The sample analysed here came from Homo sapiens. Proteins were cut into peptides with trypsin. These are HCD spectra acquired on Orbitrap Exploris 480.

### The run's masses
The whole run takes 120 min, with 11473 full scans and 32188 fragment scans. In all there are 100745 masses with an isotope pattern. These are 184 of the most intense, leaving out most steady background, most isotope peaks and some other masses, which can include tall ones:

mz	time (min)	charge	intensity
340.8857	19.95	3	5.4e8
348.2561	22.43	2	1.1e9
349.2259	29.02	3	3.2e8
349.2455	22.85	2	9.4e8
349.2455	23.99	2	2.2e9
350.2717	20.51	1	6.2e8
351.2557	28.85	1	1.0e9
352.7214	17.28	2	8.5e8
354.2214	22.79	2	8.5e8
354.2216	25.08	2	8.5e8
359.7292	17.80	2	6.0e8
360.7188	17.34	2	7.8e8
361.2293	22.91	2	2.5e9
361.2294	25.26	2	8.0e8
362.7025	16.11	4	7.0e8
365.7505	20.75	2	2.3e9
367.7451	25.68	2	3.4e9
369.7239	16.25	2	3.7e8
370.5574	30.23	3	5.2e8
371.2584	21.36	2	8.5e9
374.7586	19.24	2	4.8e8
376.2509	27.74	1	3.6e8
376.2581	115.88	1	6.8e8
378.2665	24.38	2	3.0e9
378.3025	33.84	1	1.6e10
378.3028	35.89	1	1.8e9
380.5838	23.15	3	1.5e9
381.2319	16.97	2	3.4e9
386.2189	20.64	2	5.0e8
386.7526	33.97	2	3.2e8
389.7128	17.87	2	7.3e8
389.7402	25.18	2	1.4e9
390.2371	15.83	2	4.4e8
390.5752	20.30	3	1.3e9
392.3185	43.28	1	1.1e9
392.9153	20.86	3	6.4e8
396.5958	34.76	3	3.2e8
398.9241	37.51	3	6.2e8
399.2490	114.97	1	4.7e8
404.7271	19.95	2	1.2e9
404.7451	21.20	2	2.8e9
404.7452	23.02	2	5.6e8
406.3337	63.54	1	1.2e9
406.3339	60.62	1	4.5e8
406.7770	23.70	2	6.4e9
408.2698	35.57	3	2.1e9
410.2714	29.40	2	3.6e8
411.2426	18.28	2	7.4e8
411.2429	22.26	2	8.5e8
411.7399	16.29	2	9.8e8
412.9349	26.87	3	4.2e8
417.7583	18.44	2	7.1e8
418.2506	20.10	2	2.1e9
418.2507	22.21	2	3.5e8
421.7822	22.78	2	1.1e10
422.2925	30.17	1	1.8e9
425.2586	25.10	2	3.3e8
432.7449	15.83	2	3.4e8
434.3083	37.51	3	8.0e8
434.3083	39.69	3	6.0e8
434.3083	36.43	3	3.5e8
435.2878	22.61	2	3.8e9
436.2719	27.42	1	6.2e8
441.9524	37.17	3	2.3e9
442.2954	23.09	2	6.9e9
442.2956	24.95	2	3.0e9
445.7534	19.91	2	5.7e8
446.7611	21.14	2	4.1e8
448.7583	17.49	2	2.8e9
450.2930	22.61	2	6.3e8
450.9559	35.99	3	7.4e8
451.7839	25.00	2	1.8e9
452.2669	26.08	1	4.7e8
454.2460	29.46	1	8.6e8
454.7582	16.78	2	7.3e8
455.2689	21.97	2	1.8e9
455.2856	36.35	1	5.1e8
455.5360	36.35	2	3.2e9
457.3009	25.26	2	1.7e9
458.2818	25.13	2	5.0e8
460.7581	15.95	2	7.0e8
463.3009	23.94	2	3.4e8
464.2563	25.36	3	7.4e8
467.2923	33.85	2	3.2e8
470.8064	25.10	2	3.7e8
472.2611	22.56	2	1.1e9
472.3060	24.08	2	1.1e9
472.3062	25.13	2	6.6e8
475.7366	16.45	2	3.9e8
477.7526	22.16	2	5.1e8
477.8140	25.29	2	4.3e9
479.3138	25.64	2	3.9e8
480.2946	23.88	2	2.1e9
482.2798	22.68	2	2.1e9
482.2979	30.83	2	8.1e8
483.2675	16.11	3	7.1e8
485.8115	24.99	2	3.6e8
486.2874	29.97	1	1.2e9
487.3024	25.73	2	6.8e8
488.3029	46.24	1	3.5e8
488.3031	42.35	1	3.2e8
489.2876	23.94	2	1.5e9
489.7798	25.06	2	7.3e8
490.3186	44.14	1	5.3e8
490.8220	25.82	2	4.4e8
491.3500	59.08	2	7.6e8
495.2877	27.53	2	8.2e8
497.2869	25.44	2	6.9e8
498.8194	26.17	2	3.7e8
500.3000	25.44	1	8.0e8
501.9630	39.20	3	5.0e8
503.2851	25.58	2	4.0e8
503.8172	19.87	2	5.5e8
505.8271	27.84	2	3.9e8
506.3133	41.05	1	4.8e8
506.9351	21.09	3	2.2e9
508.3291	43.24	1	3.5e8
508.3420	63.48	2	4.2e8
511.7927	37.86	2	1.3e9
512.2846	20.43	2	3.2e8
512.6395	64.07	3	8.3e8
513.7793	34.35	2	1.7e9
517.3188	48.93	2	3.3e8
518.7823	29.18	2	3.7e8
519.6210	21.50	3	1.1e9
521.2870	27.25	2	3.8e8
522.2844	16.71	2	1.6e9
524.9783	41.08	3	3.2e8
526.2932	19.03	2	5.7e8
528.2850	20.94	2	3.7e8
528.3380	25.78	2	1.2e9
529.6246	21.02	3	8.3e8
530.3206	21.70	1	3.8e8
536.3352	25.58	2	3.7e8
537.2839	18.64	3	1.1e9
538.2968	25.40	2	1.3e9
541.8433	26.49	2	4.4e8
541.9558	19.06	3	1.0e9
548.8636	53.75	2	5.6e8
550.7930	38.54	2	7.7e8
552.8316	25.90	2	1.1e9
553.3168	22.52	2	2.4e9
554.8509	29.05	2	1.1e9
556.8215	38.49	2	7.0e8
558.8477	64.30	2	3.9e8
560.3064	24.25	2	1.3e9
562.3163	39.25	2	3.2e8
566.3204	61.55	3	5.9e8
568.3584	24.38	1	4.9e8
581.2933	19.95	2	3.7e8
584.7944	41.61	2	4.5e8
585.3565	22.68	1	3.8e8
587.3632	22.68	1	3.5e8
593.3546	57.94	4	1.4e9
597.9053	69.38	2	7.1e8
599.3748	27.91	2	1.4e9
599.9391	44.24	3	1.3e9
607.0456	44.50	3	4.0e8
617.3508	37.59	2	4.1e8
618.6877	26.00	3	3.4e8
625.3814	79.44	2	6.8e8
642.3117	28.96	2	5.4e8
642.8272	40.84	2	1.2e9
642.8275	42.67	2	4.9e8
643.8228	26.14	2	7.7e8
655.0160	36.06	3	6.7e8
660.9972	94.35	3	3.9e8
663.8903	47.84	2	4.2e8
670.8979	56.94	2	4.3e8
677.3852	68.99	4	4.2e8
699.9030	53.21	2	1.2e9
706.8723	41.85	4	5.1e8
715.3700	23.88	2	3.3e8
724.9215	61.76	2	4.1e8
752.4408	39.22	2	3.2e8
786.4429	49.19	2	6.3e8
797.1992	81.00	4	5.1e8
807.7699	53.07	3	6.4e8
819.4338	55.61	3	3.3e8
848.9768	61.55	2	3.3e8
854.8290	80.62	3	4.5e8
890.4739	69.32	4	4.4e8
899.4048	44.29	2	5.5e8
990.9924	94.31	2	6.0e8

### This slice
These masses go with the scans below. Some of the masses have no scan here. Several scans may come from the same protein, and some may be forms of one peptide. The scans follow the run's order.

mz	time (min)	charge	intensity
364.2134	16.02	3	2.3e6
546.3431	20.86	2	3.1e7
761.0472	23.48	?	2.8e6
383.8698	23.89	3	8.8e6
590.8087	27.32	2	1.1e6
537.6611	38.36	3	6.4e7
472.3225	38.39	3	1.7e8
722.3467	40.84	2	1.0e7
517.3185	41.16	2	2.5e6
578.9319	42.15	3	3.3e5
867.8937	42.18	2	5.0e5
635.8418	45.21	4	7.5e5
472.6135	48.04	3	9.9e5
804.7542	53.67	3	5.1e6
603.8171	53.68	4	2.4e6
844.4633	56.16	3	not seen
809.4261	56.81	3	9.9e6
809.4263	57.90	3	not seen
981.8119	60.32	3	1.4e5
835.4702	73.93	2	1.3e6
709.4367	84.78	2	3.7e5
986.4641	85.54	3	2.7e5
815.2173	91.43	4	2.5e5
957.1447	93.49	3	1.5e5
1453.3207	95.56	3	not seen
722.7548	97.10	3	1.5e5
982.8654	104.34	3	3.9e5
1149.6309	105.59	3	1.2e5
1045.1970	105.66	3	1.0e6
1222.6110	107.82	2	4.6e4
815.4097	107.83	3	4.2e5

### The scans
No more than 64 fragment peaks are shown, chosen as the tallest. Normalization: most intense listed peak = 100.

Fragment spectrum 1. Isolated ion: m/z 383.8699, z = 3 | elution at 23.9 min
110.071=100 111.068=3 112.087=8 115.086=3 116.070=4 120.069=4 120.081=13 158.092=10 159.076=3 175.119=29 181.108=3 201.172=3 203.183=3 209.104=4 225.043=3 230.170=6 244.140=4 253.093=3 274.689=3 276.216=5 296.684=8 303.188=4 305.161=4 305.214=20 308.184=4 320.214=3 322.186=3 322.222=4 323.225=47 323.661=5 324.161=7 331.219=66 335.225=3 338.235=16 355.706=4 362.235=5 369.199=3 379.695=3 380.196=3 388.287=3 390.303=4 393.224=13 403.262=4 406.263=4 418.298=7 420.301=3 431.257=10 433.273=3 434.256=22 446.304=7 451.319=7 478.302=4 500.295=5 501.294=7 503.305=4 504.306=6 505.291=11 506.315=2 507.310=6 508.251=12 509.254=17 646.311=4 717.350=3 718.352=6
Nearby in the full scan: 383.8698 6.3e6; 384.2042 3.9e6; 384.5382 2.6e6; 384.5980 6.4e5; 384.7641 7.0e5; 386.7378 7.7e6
Best match: [+304.2071]-EAHDAFR 99%
Labelled peaks: immonium H 110.071 | immonium R-NH3 112.087 | immonium F 120.081 | y1-NH3 158.092 | y1 175.119 | y2-NH3 305.161 | tag ion 305.214 | y2 322.186 | y3 393.224 | a1 406.263 | b1 434.256 | b2 505.291 | y4 508.251

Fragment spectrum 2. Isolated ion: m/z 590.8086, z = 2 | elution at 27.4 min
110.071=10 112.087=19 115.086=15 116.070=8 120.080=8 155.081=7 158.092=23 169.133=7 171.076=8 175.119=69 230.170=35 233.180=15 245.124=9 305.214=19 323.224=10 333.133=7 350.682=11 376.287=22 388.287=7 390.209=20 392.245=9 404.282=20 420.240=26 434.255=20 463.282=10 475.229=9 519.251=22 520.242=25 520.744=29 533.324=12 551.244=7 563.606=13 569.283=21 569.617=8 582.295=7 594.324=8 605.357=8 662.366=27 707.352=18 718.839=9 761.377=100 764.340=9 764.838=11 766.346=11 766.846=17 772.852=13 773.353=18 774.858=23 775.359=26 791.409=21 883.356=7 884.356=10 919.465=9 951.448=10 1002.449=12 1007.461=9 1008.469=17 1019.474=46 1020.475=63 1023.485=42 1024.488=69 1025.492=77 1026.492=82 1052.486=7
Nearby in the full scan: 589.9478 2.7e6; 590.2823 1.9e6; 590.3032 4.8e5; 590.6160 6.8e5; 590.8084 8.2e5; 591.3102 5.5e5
Best match: [+304.2071]-DLEEQSR 99%
Labelled peaks: immonium R-NH3 112.087 | y1-NH3 158.092 | y1 175.119 | y2-NH3 245.124 | tag ion 305.214 | y3 390.209 | a1 392.245 | b1 420.240 | y4 519.251 | b2 533.324 | p-NH3²⁺ 582.295 | b3 662.366 | y6 761.377 | b4 791.409 | b5 919.465

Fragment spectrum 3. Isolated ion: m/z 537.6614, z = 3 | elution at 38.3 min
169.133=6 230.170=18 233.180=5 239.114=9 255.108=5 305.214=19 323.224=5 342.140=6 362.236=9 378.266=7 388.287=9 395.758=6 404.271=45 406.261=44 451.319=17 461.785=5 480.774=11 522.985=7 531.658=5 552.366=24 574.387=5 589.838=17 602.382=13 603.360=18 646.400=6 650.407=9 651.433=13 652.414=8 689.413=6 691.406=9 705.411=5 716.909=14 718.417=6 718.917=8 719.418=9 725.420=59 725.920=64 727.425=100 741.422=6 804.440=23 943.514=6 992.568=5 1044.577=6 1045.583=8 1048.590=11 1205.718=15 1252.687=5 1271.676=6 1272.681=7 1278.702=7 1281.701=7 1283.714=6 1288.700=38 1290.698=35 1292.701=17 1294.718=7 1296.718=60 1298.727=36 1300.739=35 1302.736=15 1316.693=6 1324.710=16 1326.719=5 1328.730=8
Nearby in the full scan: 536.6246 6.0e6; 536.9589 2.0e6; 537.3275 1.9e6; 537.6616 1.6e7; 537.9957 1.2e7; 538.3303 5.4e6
Best match: [+304.2071]-TPVSDRVTK[+304.2071] 99%
Labelled peaks: tag ion 305.214 | a1 378.266 | y4-NH3²⁺ 395.758 | y4²⁺ 404.271 | b1 406.261 | y1 451.319 | y5²⁺ 461.785 | b6²⁺ 480.774 | p-H2O³⁺ 531.658 | y2 552.366 | a3 574.387 | b3 602.382 | y8²⁺ 603.360 | y3 651.433 | b4 689.413 | b5 804.440 | b6-NH3 943.514 | y6-NH3 992.568 | y8 1205.718

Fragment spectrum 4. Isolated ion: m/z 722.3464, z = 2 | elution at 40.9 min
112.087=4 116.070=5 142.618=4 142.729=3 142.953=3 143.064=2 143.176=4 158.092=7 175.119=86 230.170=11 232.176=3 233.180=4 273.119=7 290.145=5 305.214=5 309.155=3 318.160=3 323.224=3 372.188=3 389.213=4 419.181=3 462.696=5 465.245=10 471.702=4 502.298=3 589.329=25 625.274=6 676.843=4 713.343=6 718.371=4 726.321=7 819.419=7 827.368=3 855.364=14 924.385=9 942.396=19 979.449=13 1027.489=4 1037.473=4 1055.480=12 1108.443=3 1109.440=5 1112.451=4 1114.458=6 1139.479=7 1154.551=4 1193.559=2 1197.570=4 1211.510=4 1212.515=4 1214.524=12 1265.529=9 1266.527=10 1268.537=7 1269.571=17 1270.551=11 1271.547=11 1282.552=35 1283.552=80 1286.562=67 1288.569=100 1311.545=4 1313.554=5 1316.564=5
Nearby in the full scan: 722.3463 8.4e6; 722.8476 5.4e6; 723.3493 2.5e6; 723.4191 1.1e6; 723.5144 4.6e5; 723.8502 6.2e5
Best match: [+304.2071]-C[+57.0215]C[+57.0215]TESLVN[+0.9840]R 99%
Labelled peaks: immonium R-NH3 112.087 | y1-NH3 158.092 | y1 175.119 | y2-NH3 273.119 | y2 290.145 | tag ion 305.214 | y3-NH3 372.188 | y3 389.213 | b1 465.245 | y4 502.298 | y5 589.329 | b2 625.274 | p-H2O²⁺ 713.343 | y6 718.371 | b3 726.321 | y7 819.419 | a4 827.368 | b4 855.364 | b5-H2O 924.385 | b5 942.396 | y8 979.449 | a6 1027.489 | b6-H2O 1037.473 | b6 1055.480 | b7 1154.551 | b8 1269.571

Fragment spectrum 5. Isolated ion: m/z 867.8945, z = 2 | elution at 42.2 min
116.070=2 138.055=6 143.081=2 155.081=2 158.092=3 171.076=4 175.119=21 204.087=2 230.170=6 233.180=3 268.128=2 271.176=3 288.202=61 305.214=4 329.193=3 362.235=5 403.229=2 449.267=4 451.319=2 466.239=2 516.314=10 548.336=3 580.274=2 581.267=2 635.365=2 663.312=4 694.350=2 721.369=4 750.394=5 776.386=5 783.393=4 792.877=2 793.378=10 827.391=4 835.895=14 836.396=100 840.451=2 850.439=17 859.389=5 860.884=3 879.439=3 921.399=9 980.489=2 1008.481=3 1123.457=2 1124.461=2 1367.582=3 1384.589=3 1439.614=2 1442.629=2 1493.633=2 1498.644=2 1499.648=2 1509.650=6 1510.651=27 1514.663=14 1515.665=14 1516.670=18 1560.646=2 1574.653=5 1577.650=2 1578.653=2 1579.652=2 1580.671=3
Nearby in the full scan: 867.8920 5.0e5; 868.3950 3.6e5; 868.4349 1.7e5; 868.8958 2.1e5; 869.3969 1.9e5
Best match: [+304.2071]-GSVSDEEM[+15.9949]M[+31.9898]ELR 85%
Labelled peaks: y1-NH3 158.092 | y1 175.119 | y2-NH3 271.176 | y2 288.202 | tag ion 305.214 | b1 362.235 | b2 449.267 | b3 548.336 | y4 580.274 | b4 635.365 | y5-CH4SO 663.312 | b5 750.394 | p-CH4SO²⁺ 835.895 | p-NH3²⁺ 859.389 | b6 879.439 | y7-CH4SO 921.399 | a7 980.489 | b7 1008.481 | y9-CH4SO 1123.457 | y9-CH4SO M+1 1124.461

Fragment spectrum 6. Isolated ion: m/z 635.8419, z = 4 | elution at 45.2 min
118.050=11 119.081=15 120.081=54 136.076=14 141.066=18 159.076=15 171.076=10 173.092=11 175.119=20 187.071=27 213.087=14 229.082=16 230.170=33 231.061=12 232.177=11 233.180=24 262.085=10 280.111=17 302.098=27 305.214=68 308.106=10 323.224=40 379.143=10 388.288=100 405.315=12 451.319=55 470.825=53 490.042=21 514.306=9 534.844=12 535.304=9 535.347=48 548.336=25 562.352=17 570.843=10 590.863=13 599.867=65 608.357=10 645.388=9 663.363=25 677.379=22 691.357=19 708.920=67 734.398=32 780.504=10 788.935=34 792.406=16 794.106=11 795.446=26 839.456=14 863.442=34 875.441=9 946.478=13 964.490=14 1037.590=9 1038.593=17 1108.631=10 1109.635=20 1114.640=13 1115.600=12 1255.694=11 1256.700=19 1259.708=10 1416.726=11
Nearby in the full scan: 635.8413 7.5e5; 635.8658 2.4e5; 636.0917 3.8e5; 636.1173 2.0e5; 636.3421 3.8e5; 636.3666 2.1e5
Best match: ADDK[+304.2071]ETC[+57.0215]FAEEGK[+304.2071]K[+304.2071] 99%
Labelled peaks: immonium F 120.081 | a2 159.076 | b2 187.071 | b3 302.098 | tag ion 305.214 | C[+57.0215]FA internal 379.143 | y1 451.319 | y3²⁺ 470.825 | y4²⁺ 535.347 | y5-H2O²⁺ 590.863 | y5²⁺ 599.867 | DDK[+304.2071] internal 663.363 | DK[+304.2071]E internal 677.379 | y7²⁺ 708.920 | b4 734.398 | y8²⁺ 788.935 | DDK[+304.2071]E internal 792.406 | y9²⁺ 839.456 | b5 863.442 | b6-H2O 946.478 | b6 964.490

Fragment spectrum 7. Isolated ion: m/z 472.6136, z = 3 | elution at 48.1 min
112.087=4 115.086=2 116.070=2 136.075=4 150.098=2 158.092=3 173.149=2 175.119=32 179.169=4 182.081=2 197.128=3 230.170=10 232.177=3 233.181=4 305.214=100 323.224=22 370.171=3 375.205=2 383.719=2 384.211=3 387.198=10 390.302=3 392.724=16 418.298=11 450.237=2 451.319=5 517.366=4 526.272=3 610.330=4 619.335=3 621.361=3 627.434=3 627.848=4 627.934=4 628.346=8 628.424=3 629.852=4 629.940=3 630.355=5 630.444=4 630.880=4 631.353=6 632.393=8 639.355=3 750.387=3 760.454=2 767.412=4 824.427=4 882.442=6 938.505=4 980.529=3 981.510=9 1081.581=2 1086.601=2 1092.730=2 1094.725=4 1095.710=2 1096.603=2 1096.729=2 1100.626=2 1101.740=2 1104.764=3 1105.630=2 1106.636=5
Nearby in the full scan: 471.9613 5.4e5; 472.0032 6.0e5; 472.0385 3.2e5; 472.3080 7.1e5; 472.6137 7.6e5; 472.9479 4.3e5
Best match: [+304.2071]-IVDQIRPDR 99%
Labelled peaks: immonium R-NH3 112.087 | y1-NH3 158.092 | y1 175.119 | tag ion 305.214 | y3-NH3 370.171 | y6-H2O²⁺ 383.719 | y6-NH3²⁺ 384.211 | y3 387.198 | a1 390.302 | y6²⁺ 392.724 | b1 418.298 | y7²⁺ 450.237 | b2 517.366 | y4-NH3 526.272 | b8²⁺ 621.361 | b3 632.393 | y5-NH3 639.355 | b4 760.454 | y6-NH3 767.412 | y7-NH3 882.442 | y8-H2O 980.529 | y8-NH3 981.510

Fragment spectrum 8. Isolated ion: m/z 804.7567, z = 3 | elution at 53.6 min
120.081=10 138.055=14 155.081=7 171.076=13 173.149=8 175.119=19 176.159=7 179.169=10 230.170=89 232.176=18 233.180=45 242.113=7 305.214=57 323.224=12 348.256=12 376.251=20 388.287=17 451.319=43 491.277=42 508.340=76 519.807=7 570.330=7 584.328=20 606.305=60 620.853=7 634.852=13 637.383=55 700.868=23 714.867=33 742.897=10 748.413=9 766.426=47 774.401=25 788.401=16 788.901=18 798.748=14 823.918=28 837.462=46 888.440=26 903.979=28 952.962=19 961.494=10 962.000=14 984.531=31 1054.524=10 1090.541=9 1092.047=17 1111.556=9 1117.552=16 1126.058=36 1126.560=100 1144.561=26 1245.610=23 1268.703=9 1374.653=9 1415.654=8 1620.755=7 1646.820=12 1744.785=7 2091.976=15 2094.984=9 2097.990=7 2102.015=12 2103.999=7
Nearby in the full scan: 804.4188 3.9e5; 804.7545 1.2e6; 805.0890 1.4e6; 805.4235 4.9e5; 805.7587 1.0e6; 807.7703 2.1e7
Best match: [+304.2071]-ADDK[+304.2071]ETC[+57.0215]FAEEGK[+304.2071] 99%
Labelled peaks: immonium F 120.081 | tag ion 305.214 | a1 348.256 | b1 376.251 | y1 451.319 | b2 491.277 | y2 508.340 | b4²⁺ 519.807 | b5²⁺ 584.328 | b3 606.305 | b6²⁺ 634.852 | y3 637.383 | b7²⁺ 714.867 | y4-H2O 748.413 | y4 766.426 | b8²⁺ 788.401 | b8²⁺ M+1 788.901 | p-H2O³⁺ 798.748 | b9²⁺ 823.918 | y5 837.462 | b10²⁺ 888.440 | y10²⁺ 903.979 | b11²⁺ 952.962 | y11²⁺ 961.494 | y11²⁺ M+1 962.000 | y6 984.531 | y7-H2O 1126.560 | y7 1144.561 | y8 1245.610 | b6 1268.703 | y9 1374.653 | b9 1646.820

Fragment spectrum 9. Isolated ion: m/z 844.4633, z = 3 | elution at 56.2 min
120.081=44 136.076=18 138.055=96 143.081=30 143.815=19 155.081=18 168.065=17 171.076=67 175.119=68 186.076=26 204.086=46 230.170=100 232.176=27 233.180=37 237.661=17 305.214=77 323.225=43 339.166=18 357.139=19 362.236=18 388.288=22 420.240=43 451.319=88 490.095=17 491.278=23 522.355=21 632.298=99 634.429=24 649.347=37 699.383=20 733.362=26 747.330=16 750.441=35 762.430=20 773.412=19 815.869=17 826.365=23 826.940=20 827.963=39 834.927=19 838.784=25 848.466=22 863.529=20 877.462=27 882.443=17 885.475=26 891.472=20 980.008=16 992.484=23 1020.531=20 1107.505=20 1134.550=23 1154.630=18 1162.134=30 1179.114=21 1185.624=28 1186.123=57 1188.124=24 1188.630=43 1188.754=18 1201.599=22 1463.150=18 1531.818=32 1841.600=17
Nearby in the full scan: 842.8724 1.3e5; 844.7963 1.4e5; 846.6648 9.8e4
Best match: [+304.2071]-TENLN[+0.9840]DDEK[+304.2071]LNNAK[+304.2071] 99%
Labelled peaks: tag ion 305.214 | y1 451.319 | y2 522.355 | b3 649.347 | y4 750.441 | b4 762.430 | y9²⁺ 827.963 | b9²⁺ 834.927 | p-NH3³⁺ 838.784 | y5 863.529 | b5 877.462 | y10²⁺ 885.475 | b10²⁺ 891.472 | b6 992.484 | b7 1107.505

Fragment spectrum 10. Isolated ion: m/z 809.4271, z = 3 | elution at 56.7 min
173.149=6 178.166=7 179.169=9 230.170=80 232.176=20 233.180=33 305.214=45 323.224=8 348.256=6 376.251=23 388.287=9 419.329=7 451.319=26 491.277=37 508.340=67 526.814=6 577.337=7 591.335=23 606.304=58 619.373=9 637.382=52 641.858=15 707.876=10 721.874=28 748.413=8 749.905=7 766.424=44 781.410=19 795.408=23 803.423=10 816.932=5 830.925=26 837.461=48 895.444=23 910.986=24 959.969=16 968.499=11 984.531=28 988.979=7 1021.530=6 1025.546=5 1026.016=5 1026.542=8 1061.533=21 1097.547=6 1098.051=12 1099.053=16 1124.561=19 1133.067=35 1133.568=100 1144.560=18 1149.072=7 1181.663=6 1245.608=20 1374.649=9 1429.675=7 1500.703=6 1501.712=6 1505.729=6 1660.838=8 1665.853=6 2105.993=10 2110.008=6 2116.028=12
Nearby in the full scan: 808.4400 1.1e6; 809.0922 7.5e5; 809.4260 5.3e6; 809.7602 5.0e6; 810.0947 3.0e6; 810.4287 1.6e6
Best match: no confident match

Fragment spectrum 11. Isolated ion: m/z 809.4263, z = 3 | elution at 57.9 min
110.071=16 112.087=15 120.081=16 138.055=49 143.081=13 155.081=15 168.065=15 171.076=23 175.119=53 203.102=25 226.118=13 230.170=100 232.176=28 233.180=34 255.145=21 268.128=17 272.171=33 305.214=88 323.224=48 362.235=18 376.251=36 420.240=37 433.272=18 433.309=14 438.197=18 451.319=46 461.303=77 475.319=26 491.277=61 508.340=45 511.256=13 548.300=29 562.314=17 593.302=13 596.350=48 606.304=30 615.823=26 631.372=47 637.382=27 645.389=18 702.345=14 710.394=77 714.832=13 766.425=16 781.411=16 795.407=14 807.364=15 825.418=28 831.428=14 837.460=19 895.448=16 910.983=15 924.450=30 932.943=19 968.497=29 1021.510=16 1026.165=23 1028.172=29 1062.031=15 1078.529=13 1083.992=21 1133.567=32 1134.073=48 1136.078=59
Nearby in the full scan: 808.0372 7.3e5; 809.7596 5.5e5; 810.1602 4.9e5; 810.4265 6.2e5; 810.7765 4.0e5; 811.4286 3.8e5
Relative to scan 8, this peptide measures about 14.01 Da heavier. The peaks in common include scan 8's b1, b2, b3, y1, y2, y3, y4 and y5. Shifted by that mass, divided by the ion's charge: that scan's b8²⁺ to 795.407, b10²⁺ to 895.448, y10²⁺ to 910.983, y11²⁺ to 968.497.
Best match: [+304.2071]-ADDK[+304.2071]E[+14.0157]TC[+57.0215]FAEEGK[+304.2071] 85%
Labelled peaks: immonium F 120.081 | tag ion 305.214 | b1 376.251 | y1-H2O 433.309 | y1 451.319 | b2 491.277 | y2 508.340 | b3 606.304 | y3 637.382 | y4 766.425 | b8²⁺ 795.407 | y5 837.460 | b10²⁺ 895.448 | y10²⁺ 910.983 | y11²⁺ 968.497

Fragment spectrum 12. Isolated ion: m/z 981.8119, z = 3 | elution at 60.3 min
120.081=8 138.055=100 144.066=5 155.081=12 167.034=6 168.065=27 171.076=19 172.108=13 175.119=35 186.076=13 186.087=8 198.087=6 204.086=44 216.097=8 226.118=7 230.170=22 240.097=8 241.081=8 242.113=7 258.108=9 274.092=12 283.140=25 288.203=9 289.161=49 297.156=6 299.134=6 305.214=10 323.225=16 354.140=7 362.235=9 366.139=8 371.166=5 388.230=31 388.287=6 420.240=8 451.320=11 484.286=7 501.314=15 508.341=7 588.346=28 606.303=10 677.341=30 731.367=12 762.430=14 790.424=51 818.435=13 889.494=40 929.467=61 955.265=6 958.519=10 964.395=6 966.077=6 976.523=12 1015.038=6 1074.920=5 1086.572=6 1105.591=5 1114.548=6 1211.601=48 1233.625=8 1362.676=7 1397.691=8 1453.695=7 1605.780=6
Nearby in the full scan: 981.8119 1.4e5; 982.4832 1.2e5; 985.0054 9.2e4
Best match: [+304.2071]-DEAGIVSQEEQGGQPGQPTGQEELR 99%
Labelled peaks: y1 175.119 | EAG-H2O internal 240.097 | EAG internal 258.108 | GQP internal 283.140 | y2 288.203 | tag ion 305.214 | QGGQ internal 371.166 | b1 420.240 | y11²⁺ 606.303 | b4 677.341 | y6 731.367 | a5 762.430 | b5 790.424 | b6 889.494 | y8 929.467 | b7-H2O 958.519 | b7 976.523 | b8-H2O 1086.572 | y10 1114.548 | y11 1211.601 | b9 1233.625 | b10 1362.676 | y14 1453.695

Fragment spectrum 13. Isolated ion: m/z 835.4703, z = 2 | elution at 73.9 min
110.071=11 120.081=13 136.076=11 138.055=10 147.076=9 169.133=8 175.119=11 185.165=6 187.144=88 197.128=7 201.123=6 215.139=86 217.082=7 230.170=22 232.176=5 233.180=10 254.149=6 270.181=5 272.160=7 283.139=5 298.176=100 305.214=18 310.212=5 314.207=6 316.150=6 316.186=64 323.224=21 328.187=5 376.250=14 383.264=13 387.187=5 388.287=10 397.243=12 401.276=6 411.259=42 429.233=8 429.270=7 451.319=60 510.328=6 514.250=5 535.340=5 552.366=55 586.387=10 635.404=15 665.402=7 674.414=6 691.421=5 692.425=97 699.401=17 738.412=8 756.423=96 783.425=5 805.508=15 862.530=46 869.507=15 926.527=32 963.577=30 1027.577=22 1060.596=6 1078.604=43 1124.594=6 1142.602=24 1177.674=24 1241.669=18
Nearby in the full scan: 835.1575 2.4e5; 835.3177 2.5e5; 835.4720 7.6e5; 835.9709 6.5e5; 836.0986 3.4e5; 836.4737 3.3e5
Best match: TLTIVDTGIGM[+15.9949]TK[+304.2071] 70%; or TLTLVDTGIGM[+15.9949]TK[+304.2071] 30%
Labelled peaks (best match): a2 187.144 | b2-H2O 197.128 | b2 215.139 | DT internal 217.082 | TGI-H2O internal 254.149 | TGI internal 272.160 | b3-H2O 298.176 | tag ion 305.214 | TIV internal 314.207 | VDT internal 316.150 | b3 316.186 | IVD internal 328.187 | DTGI internal 387.187 | a4 401.276 | b4-H2O 411.259 | TIVD internal 429.233 | b4 429.270 | y1 451.319 | b5-H2O 510.328 | y2-NH3 535.340 | y2 552.366 | y3-CH4SO 635.404 | y4-CH4SO 692.425 | y3 699.401 | y4-H2O 738.412 | y4 756.423 | b8-H2O 783.425 | y5-CH4SO 805.508 | y6-CH4SO 862.530 | y5 869.507 | y6 926.527 | y7-CH4SO 963.577 | y7 1027.577 | y8-CH4SO 1078.604 | y8-H2O 1124.594 | y8 1142.602 | y9-CH4SO 1177.674 | y9 1241.669

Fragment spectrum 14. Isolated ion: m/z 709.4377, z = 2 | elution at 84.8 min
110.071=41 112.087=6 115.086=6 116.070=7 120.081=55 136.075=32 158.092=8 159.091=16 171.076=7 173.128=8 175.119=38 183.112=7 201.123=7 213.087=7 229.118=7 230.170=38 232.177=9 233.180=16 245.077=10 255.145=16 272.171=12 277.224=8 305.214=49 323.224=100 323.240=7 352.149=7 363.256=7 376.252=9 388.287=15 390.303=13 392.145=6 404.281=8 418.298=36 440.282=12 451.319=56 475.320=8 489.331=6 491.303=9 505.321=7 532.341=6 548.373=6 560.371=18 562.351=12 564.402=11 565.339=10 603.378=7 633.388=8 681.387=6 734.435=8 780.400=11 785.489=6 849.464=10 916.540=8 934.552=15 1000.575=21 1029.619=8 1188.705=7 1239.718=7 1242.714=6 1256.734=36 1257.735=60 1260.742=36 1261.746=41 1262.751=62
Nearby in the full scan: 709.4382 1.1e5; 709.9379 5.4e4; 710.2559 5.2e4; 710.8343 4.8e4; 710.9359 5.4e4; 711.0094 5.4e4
Best match: [+304.2071]-LSQTLSLVPR 99%
Labelled peaks: immonium R-NH3 112.087 | y1-NH3 158.092 | y1 175.119 | y2-NH3 255.145 | y2 272.171 | tag ion 305.214 | a1 390.303 | b1 418.298 | b3 633.388 | b4 734.435 | y7 785.489 | b6-H2O 916.540 | b6 934.552 | y9 1000.575 | b7-H2O 1029.619

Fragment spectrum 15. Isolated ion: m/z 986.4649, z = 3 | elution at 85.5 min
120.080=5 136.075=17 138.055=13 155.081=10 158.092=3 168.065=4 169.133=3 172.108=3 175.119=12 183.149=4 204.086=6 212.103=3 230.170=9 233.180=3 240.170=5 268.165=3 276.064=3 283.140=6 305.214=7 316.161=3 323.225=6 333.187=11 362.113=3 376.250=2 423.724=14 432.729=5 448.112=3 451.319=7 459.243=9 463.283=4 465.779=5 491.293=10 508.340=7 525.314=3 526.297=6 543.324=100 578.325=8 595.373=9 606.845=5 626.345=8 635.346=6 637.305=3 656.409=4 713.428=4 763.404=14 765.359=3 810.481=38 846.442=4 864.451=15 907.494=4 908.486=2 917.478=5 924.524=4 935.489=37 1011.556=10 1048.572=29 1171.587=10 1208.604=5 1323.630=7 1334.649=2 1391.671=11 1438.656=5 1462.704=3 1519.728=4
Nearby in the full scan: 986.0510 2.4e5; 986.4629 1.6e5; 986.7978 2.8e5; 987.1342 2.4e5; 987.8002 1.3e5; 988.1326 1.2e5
Best match: [+304.2071]-WSGQTAIC[+57.0215]DN[+0.9840]GAGYC[+57.0215]SNPGIPIGTR 99%
Labelled peaks: immonium Y 136.075 | PG internal 155.081 | y1-NH3 158.092 | y1 175.119 | NP internal 212.103 | PGI internal 268.165 | C[+57.0215]D internal 276.064 | tag ion 305.214 | y3-NH3 316.161 | y3 333.187 | C[+57.0215]SN internal 362.113 | C[+57.0215]DN[+0.9840]G internal 448.112 | b1 491.293 | y5-H2O 525.314 | y5-NH3 526.297 | y5 543.324 | b2 578.325 | b3 635.346 | y6 656.409 | y7 713.428 | b4 763.404 | y8 810.481 | b5-H2O 846.442 | b5 864.451 | y9-NH3 907.494 | b6-H2O 917.478 | y9 924.524 | b6 935.489 | y10 1011.556 | b7 1048.572 | y11 1171.587 | b8 1208.604 | b9 1323.630 | y12 1334.649 | y13 1391.671 | b10 1438.656 | y14 1462.704 | y15 1519.728

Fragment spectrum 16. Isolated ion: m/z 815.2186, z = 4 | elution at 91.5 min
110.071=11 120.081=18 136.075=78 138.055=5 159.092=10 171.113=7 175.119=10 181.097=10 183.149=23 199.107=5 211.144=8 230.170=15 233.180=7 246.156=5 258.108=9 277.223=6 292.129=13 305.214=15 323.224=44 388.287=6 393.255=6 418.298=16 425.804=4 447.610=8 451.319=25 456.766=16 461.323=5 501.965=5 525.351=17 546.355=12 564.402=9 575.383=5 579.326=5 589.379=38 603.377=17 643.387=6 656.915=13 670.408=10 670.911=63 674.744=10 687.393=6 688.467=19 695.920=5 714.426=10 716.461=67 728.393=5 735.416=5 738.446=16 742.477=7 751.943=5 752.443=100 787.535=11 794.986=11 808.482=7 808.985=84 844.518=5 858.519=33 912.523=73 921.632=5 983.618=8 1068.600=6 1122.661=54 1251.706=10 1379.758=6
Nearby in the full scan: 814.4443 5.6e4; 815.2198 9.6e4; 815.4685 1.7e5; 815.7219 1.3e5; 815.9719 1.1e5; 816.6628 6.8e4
Best match: [+304.2071]-K[+304.2071]LAQQYYLVYQEPIPTAQLVQR 99%
Labelled peaks: immonium Y 136.075 | PT-CO internal 171.113 | y1 175.119 | PT-H2O internal 181.097 | PI-CO internal 183.149 | PT internal 199.107 | PI internal 211.144 | QE internal 258.108 | QY internal 292.129 | tag ion 305.214 | b2²⁺ 425.804 | y8²⁺ 456.766 | b3²⁺ 461.323 | b4²⁺ 525.351 | b5²⁺ 589.379 | y5 643.387 | b6²⁺ 670.911 | y6 714.426 | b7²⁺ 752.443 | b8²⁺ 808.985 | b9²⁺ 858.519 | y8 912.523 | b3 921.632 | b12²⁺ 1068.600 | y10 1122.661 | y11 1251.706 | y12 1379.758

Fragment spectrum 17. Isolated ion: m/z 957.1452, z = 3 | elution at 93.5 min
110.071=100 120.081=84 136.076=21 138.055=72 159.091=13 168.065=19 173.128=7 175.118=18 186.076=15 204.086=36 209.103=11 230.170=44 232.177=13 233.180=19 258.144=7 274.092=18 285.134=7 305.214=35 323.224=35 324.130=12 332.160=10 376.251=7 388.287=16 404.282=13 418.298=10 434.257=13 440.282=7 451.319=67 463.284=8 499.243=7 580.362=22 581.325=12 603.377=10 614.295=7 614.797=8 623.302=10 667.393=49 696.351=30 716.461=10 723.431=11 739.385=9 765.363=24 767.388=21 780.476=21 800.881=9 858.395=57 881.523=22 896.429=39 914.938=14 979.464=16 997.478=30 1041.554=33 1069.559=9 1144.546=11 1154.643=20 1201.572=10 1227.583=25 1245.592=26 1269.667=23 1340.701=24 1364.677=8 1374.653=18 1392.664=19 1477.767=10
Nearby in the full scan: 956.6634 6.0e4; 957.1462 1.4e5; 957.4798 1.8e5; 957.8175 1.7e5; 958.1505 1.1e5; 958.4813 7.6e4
Best match: [+304.2071]-EFN[+0.9840]AETFTFHADIC[+57.0215]TLSEK[+304.2071] 99%
Labelled peaks: immonium H 110.071 | immonium F 120.081 | HA internal 209.103 | FH internal 285.134 | tag ion 305.214 | HAD internal 324.130 | b1 434.257 | y1 451.319 | y2 580.362 | b2 581.325 | y3 667.393 | b3 696.351 | y10²⁺ 739.385 | b10²⁺ 765.363 | b4 767.388 | y4 780.476 | b11²⁺ 800.881 | b12²⁺ 858.395 | y5 881.523 | b5 896.429 | b13²⁺ 914.938 | b6-H2O 979.464 | b6 997.478 | y6 1041.554 | b7 1144.546 | y7 1154.643 | b8-H2O 1227.583 | b8 1245.592 | y8 1269.667 | y9 1340.701 | b9-H2O 1374.653 | b9 1392.664 | y10 1477.767

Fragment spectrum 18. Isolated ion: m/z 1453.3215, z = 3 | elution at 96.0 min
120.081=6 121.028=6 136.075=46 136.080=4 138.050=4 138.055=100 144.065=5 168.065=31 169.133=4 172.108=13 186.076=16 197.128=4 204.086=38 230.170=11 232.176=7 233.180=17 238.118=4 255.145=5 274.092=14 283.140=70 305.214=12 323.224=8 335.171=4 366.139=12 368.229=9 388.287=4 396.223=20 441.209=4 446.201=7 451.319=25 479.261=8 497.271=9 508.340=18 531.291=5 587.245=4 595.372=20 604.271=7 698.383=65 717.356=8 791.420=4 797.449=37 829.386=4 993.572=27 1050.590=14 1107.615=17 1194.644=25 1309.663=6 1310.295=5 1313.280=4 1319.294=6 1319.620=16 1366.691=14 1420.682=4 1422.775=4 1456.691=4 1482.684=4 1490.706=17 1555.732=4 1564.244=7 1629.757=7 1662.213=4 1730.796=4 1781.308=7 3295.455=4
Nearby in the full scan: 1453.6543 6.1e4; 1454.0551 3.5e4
Best match: unknown

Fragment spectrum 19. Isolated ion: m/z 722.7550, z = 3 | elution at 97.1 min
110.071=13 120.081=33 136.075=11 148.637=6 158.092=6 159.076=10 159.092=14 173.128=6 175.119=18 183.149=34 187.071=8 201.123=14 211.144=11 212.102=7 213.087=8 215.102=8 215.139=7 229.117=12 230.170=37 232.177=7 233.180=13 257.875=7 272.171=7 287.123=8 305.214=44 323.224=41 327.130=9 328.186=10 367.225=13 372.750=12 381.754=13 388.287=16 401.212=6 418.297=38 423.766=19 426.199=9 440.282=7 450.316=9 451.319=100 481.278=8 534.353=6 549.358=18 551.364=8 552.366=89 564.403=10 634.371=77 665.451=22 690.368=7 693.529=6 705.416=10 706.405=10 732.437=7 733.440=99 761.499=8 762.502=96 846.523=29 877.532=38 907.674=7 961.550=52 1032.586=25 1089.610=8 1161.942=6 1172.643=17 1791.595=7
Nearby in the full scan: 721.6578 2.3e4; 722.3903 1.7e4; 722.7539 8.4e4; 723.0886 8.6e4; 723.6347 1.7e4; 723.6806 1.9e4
Best match: [+304.2071]-ISEVLDAGTVDPLTK[+304.2071] 99%
Labelled peaks: GT internal 159.076 | TV-CO internal 173.128 | PL-CO internal 183.149 | DA internal 187.071 | TV internal 201.123 | PL internal 211.144 | DP internal 213.087 | VD internal 215.102 | LT internal 215.139 | EV internal 229.117 | tag ion 305.214 | VLD internal 328.186 | y4-H2O²⁺ 372.750 | y4²⁺ 381.754 | b1 418.297 | y1 451.319 | y2-H2O 534.353 | y2 552.366 | b3 634.371 | y3 665.451 | b4 733.440 | y4 762.502 | b5 846.523 | y5 877.532 | b6 961.550 | b7 1032.586 | b8 1089.610 | b9-H2O 1172.643

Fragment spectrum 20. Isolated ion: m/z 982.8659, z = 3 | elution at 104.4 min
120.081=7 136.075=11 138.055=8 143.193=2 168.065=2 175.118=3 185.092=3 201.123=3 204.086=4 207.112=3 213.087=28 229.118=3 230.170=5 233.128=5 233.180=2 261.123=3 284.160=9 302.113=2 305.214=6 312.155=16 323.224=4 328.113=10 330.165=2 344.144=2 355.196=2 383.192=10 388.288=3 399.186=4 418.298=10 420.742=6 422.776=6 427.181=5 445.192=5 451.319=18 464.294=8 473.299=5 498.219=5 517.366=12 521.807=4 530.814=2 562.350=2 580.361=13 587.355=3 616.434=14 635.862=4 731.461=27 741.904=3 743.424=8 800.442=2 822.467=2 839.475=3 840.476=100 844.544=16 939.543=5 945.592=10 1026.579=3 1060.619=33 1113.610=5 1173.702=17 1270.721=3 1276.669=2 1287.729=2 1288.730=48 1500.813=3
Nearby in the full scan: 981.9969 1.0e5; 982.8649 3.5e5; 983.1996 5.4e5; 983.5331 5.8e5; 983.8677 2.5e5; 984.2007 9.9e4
Best match: [+304.2071]-LVVDLTDIDPDVAYSSVPYEK[+304.2071] 99%
Labelled peaks: immonium Y 136.075 | DP-CO internal 185.092 | DL-CO internal 201.123 | DP internal 213.087 | DL internal 229.118 | PY-CO internal 233.128 | PY internal 261.123 | SVP internal 284.160 | tag ion 305.214 | PDV internal 312.155 | DPD internal 328.113 | DLT internal 330.165 | DID internal 344.144 | PDVA internal 383.192 | b1 418.298 | y4²⁺ 420.742 | DPDV internal 427.181 | DLTD internal 445.192 | y1 451.319 | b2 517.366 | y2-H2O 562.350 | y2 580.361 | b3 616.434 | b4 731.461 | y3 743.424 | y4-H2O 822.467 | y4 840.476 | b5 844.544 | y5 939.543 | b6 945.592 | y6 1026.579 | b7 1060.619 | y7 1113.610 | b8 1173.702 | b9-H2O 1270.721 | y8 1276.669 | b9 1288.730 | b11 1500.813

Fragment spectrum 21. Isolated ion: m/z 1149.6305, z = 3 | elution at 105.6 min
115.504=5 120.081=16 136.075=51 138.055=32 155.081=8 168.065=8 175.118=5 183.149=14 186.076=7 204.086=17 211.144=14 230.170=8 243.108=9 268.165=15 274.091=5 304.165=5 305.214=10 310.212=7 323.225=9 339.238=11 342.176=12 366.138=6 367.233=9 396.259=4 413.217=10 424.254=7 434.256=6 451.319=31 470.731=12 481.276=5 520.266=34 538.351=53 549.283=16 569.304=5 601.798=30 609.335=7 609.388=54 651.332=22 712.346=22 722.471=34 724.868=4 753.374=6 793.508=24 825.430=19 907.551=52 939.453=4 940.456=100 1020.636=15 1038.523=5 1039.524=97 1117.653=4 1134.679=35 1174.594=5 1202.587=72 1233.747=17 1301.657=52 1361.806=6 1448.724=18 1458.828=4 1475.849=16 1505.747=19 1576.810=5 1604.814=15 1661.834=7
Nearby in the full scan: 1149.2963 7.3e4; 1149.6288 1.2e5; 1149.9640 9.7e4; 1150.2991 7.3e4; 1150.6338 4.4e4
Best match: [+304.2071]-EDYLDVYVFGVGPLVNQVNINALASK[+304.2071] as its M+1 isotope 99%
Labelled peaks: immonium F 120.081 | immonium Y 136.075 | GP internal 155.081 | PL-CO internal 183.149 | PL internal 211.144 | NQ internal 243.108 | GPL internal 268.165 | VFG internal 304.165 | tag ion 305.214 | PLV internal 310.212 | VNQ internal 342.176 | VGPL internal 367.233 | NINA internal 413.217 | PLVN internal 424.254 | b1 434.256 | y1 451.319 | y2 538.351 | b2 549.283 | y3 609.388 | b3 712.346 | y4 722.471 | y5 793.508 | b4 825.430 | y6 907.551 | b5 940.456 | y7 1020.636 | b6 1039.524 | y8-NH3 1117.653 | y8 1134.679 | a7 1174.594 | b7 1202.587 | y9 1233.747 | b8 1301.657 | y10 1361.806 | b9 1448.724 | y11-NH3 1458.828 | y11 1475.849 | b10 1505.747 | a11 1576.810 | b11 1604.814 | b12 1661.834

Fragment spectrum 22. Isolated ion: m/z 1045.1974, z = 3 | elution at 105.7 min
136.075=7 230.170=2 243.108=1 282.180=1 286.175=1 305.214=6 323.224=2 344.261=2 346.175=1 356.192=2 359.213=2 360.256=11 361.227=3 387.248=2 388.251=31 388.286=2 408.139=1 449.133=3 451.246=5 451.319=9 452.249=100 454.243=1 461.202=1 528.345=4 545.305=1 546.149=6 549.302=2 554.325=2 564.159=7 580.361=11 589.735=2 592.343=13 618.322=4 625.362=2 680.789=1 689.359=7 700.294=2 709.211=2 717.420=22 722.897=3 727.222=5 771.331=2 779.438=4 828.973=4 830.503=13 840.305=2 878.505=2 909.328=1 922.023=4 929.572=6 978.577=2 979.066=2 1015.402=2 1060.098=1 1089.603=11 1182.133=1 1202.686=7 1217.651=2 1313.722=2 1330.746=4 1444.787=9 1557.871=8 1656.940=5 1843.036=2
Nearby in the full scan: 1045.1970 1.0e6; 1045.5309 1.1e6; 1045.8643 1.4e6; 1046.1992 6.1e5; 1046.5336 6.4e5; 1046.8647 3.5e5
Best match: [+304.2071]-M[+15.9949]PC[+47.9847]AEDYLSVVLNQLC[+57.0215]VLHEK[+304.2071] 85%
Labelled peaks: immonium Y 136.075 | NQ internal 243.108 | SVV internal 286.175 | tag ion 305.214 | LNQ internal 356.192 | y3²⁺ 359.213 | EDY internal 408.139 | PC[+47.9847]AE internal 449.133 | y1 451.319 | b1 452.249 | y6²⁺ 545.305 | b2 549.302 | PC[+47.9847]AED internal 564.159 | y2 580.361 | b3 700.294 | y3 717.420 | y9²⁺ 722.897 | PC[+47.9847]AEDY internal 727.222 | b4 771.331 | y10²⁺ 779.438 | y11²⁺ 828.973 | y4 830.503 | y12²⁺ 878.505 | y13²⁺ 922.023 | y5 929.572 | b6 1015.402 | y15²⁺ 1060.098 | y6 1089.603 | y17²⁺ 1182.133 | y7 1202.686 | y18²⁺ 1217.651 | y8-NH3 1313.722 | y8 1330.746 | y9 1444.787 | y10 1557.871 | y11 1656.940 | y13 1843.036

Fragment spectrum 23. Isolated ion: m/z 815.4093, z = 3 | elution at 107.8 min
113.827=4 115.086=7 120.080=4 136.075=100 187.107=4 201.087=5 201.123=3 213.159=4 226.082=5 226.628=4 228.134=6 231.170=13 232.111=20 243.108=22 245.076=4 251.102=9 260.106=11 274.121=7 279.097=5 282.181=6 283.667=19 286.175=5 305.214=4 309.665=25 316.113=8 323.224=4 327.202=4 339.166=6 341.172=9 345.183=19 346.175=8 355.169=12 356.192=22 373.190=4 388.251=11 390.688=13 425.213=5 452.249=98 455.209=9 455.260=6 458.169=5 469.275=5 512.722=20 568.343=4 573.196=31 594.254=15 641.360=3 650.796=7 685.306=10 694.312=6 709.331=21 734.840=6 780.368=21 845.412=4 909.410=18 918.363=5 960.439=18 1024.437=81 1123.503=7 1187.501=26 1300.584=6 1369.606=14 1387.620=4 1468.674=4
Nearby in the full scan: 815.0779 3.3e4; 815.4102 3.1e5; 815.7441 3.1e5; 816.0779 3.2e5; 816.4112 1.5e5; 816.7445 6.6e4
Best match: [+304.2071]-M[+15.9949]PC[+57.0215]AEDYLSVVLNQLC[+57.0215]VL 99%
Labelled peaks: immonium Y 136.075 | SV internal 187.107 | AE internal 201.087 | LS internal 201.123 | y2-H2O 213.159 | LN internal 228.134 | y2 231.170 | C[+57.0215]V-CO internal 232.111 | NQ internal 243.108 | ED internal 245.076 | DY-CO internal 251.102 | C[+57.0215]V internal 260.106 | LC[+57.0215] internal 274.121 | DY internal 279.097 | SVV internal 286.175 | tag ion 305.214 | AED internal 316.113 | VLN internal 327.202 | LNQ internal 356.192 | y3-H2O 373.190 | b1 452.249 | VLNQ internal 455.260 | PC[+57.0215]AE internal 458.169 | LNQL internal 469.275 | PC[+57.0215]AED internal 573.196 | b3 709.331 | b4 780.368 | b5-CH4SO 845.412 | b5 909.410 | b6-CH4SO 960.439 | b6 1024.437 | b7-CH4SO 1123.503 | b7 1187.501 | b8 1300.584 | b9-H2O 1369.606 | b9 1387.620 | b10-H2O 1468.674

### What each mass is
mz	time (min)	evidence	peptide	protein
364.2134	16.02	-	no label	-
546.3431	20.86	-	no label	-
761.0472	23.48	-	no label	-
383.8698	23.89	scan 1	[+304.2071]-EAHDAFR	SPTAN1
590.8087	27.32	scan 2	[+304.2071]-DLEEQSR	APPL1
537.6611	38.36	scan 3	[+304.2071]-TPVSDRVTK[+304.2071]	ALB
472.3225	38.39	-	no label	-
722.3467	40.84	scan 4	[+304.2071]-C[+57.0215]C[+57.0215]TESLVN[+0.9840]R	ALB
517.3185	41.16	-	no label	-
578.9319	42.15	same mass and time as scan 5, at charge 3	[+304.2071]-GSVSDEEM[+15.9949]M[+31.9898]ELR	LCP1
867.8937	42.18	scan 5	[+304.2071]-GSVSDEEM[+15.9949]M[+31.9898]ELR	LCP1
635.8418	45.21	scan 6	ADDK[+304.2071]ETC[+57.0215]FAEEGK[+304.2071]K[+304.2071]	ALB
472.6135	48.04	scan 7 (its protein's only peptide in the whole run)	[+304.2071]-IVDQIRPDR	DDX5 (or a close relative) (rests on one peptide)
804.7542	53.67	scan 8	[+304.2071]-ADDK[+304.2071]ETC[+57.0215]FAEEGK[+304.2071]	ALB
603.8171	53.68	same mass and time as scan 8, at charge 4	[+304.2071]-ADDK[+304.2071]ETC[+57.0215]FAEEGK[+304.2071]	ALB
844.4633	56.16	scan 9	[+304.2071]-TENLN[+0.9840]DDEK[+304.2071]LNNAK[+304.2071]	LCP1
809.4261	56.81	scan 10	no label	-
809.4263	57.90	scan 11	[+304.2071]-ADDK[+304.2071]E[+14.0157]TC[+57.0215]FAEEGK[+304.2071]	ALB
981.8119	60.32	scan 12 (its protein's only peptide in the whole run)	[+304.2071]-DEAGIVSQEEQGGQPGQPTGQEELR	WDR81 (rests on one peptide)
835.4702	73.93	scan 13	TLTIVDTGIGM[+15.9949]TK[+304.2071] (I or L uncertain)	HSP90AB1 (or a close relative)
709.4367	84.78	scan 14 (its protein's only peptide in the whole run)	[+304.2071]-LSQTLSLVPR	B3GAT3 (rests on one peptide)
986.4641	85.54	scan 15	[+304.2071]-WSGQTAIC[+57.0215]DN[+0.9840]GAGYC[+57.0215]SNPGIPIGTR	CFB
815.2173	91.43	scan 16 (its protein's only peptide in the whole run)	[+304.2071]-K[+304.2071]LAQQYYLVYQEPIPTAQLVQR	PSMA2 (rests on one peptide)
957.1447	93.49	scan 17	[+304.2071]-EFN[+0.9840]AETFTFHADIC[+57.0215]TLSEK[+304.2071]	ALB
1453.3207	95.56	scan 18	no label	-
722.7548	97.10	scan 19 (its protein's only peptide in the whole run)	[+304.2071]-ISEVLDAGTVDPLTK[+304.2071]	SERPINB8 (rests on one peptide)
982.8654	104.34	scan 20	[+304.2071]-LVVDLTDIDPDVAYSSVPYEK[+304.2071]	LTA4H
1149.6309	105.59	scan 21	[+304.2071]-EDYLDVYVFGVGPLVNQVNINALASK[+304.2071] as its M+1 isotope	CFB
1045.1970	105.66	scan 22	[+304.2071]-M[+15.9949]PC[+47.9847]AEDYLSVVLNQLC[+57.0215]VLHEK[+304.2071]	ALB
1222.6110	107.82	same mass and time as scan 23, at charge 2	[+304.2071]-M[+15.9949]PC[+57.0215]AEDYLSVVLNQLC[+57.0215]VL	ALB
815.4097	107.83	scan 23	[+304.2071]-M[+15.9949]PC[+57.0215]AEDYLSVVLNQLC[+57.0215]VL	ALB

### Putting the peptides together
- Scans 3, 4, 6, 8, 11, 17, 22 and 23: 7 peptides of Albumin (ALB, P02768). These scans cover residues 470-508, 525-543 and 585-598 of its 609 residues.
- Scans 5 and 9: 2 peptides of Plastin-2 (LCP1, P13796). These scans cover residues 4-15 and 571-584 of its 627 residues.
- Scans 15 and 21: 2 peptides of Complement factor B (CFB, P00751). These scans cover residues 151-175 and 420-445 of its 764 residues.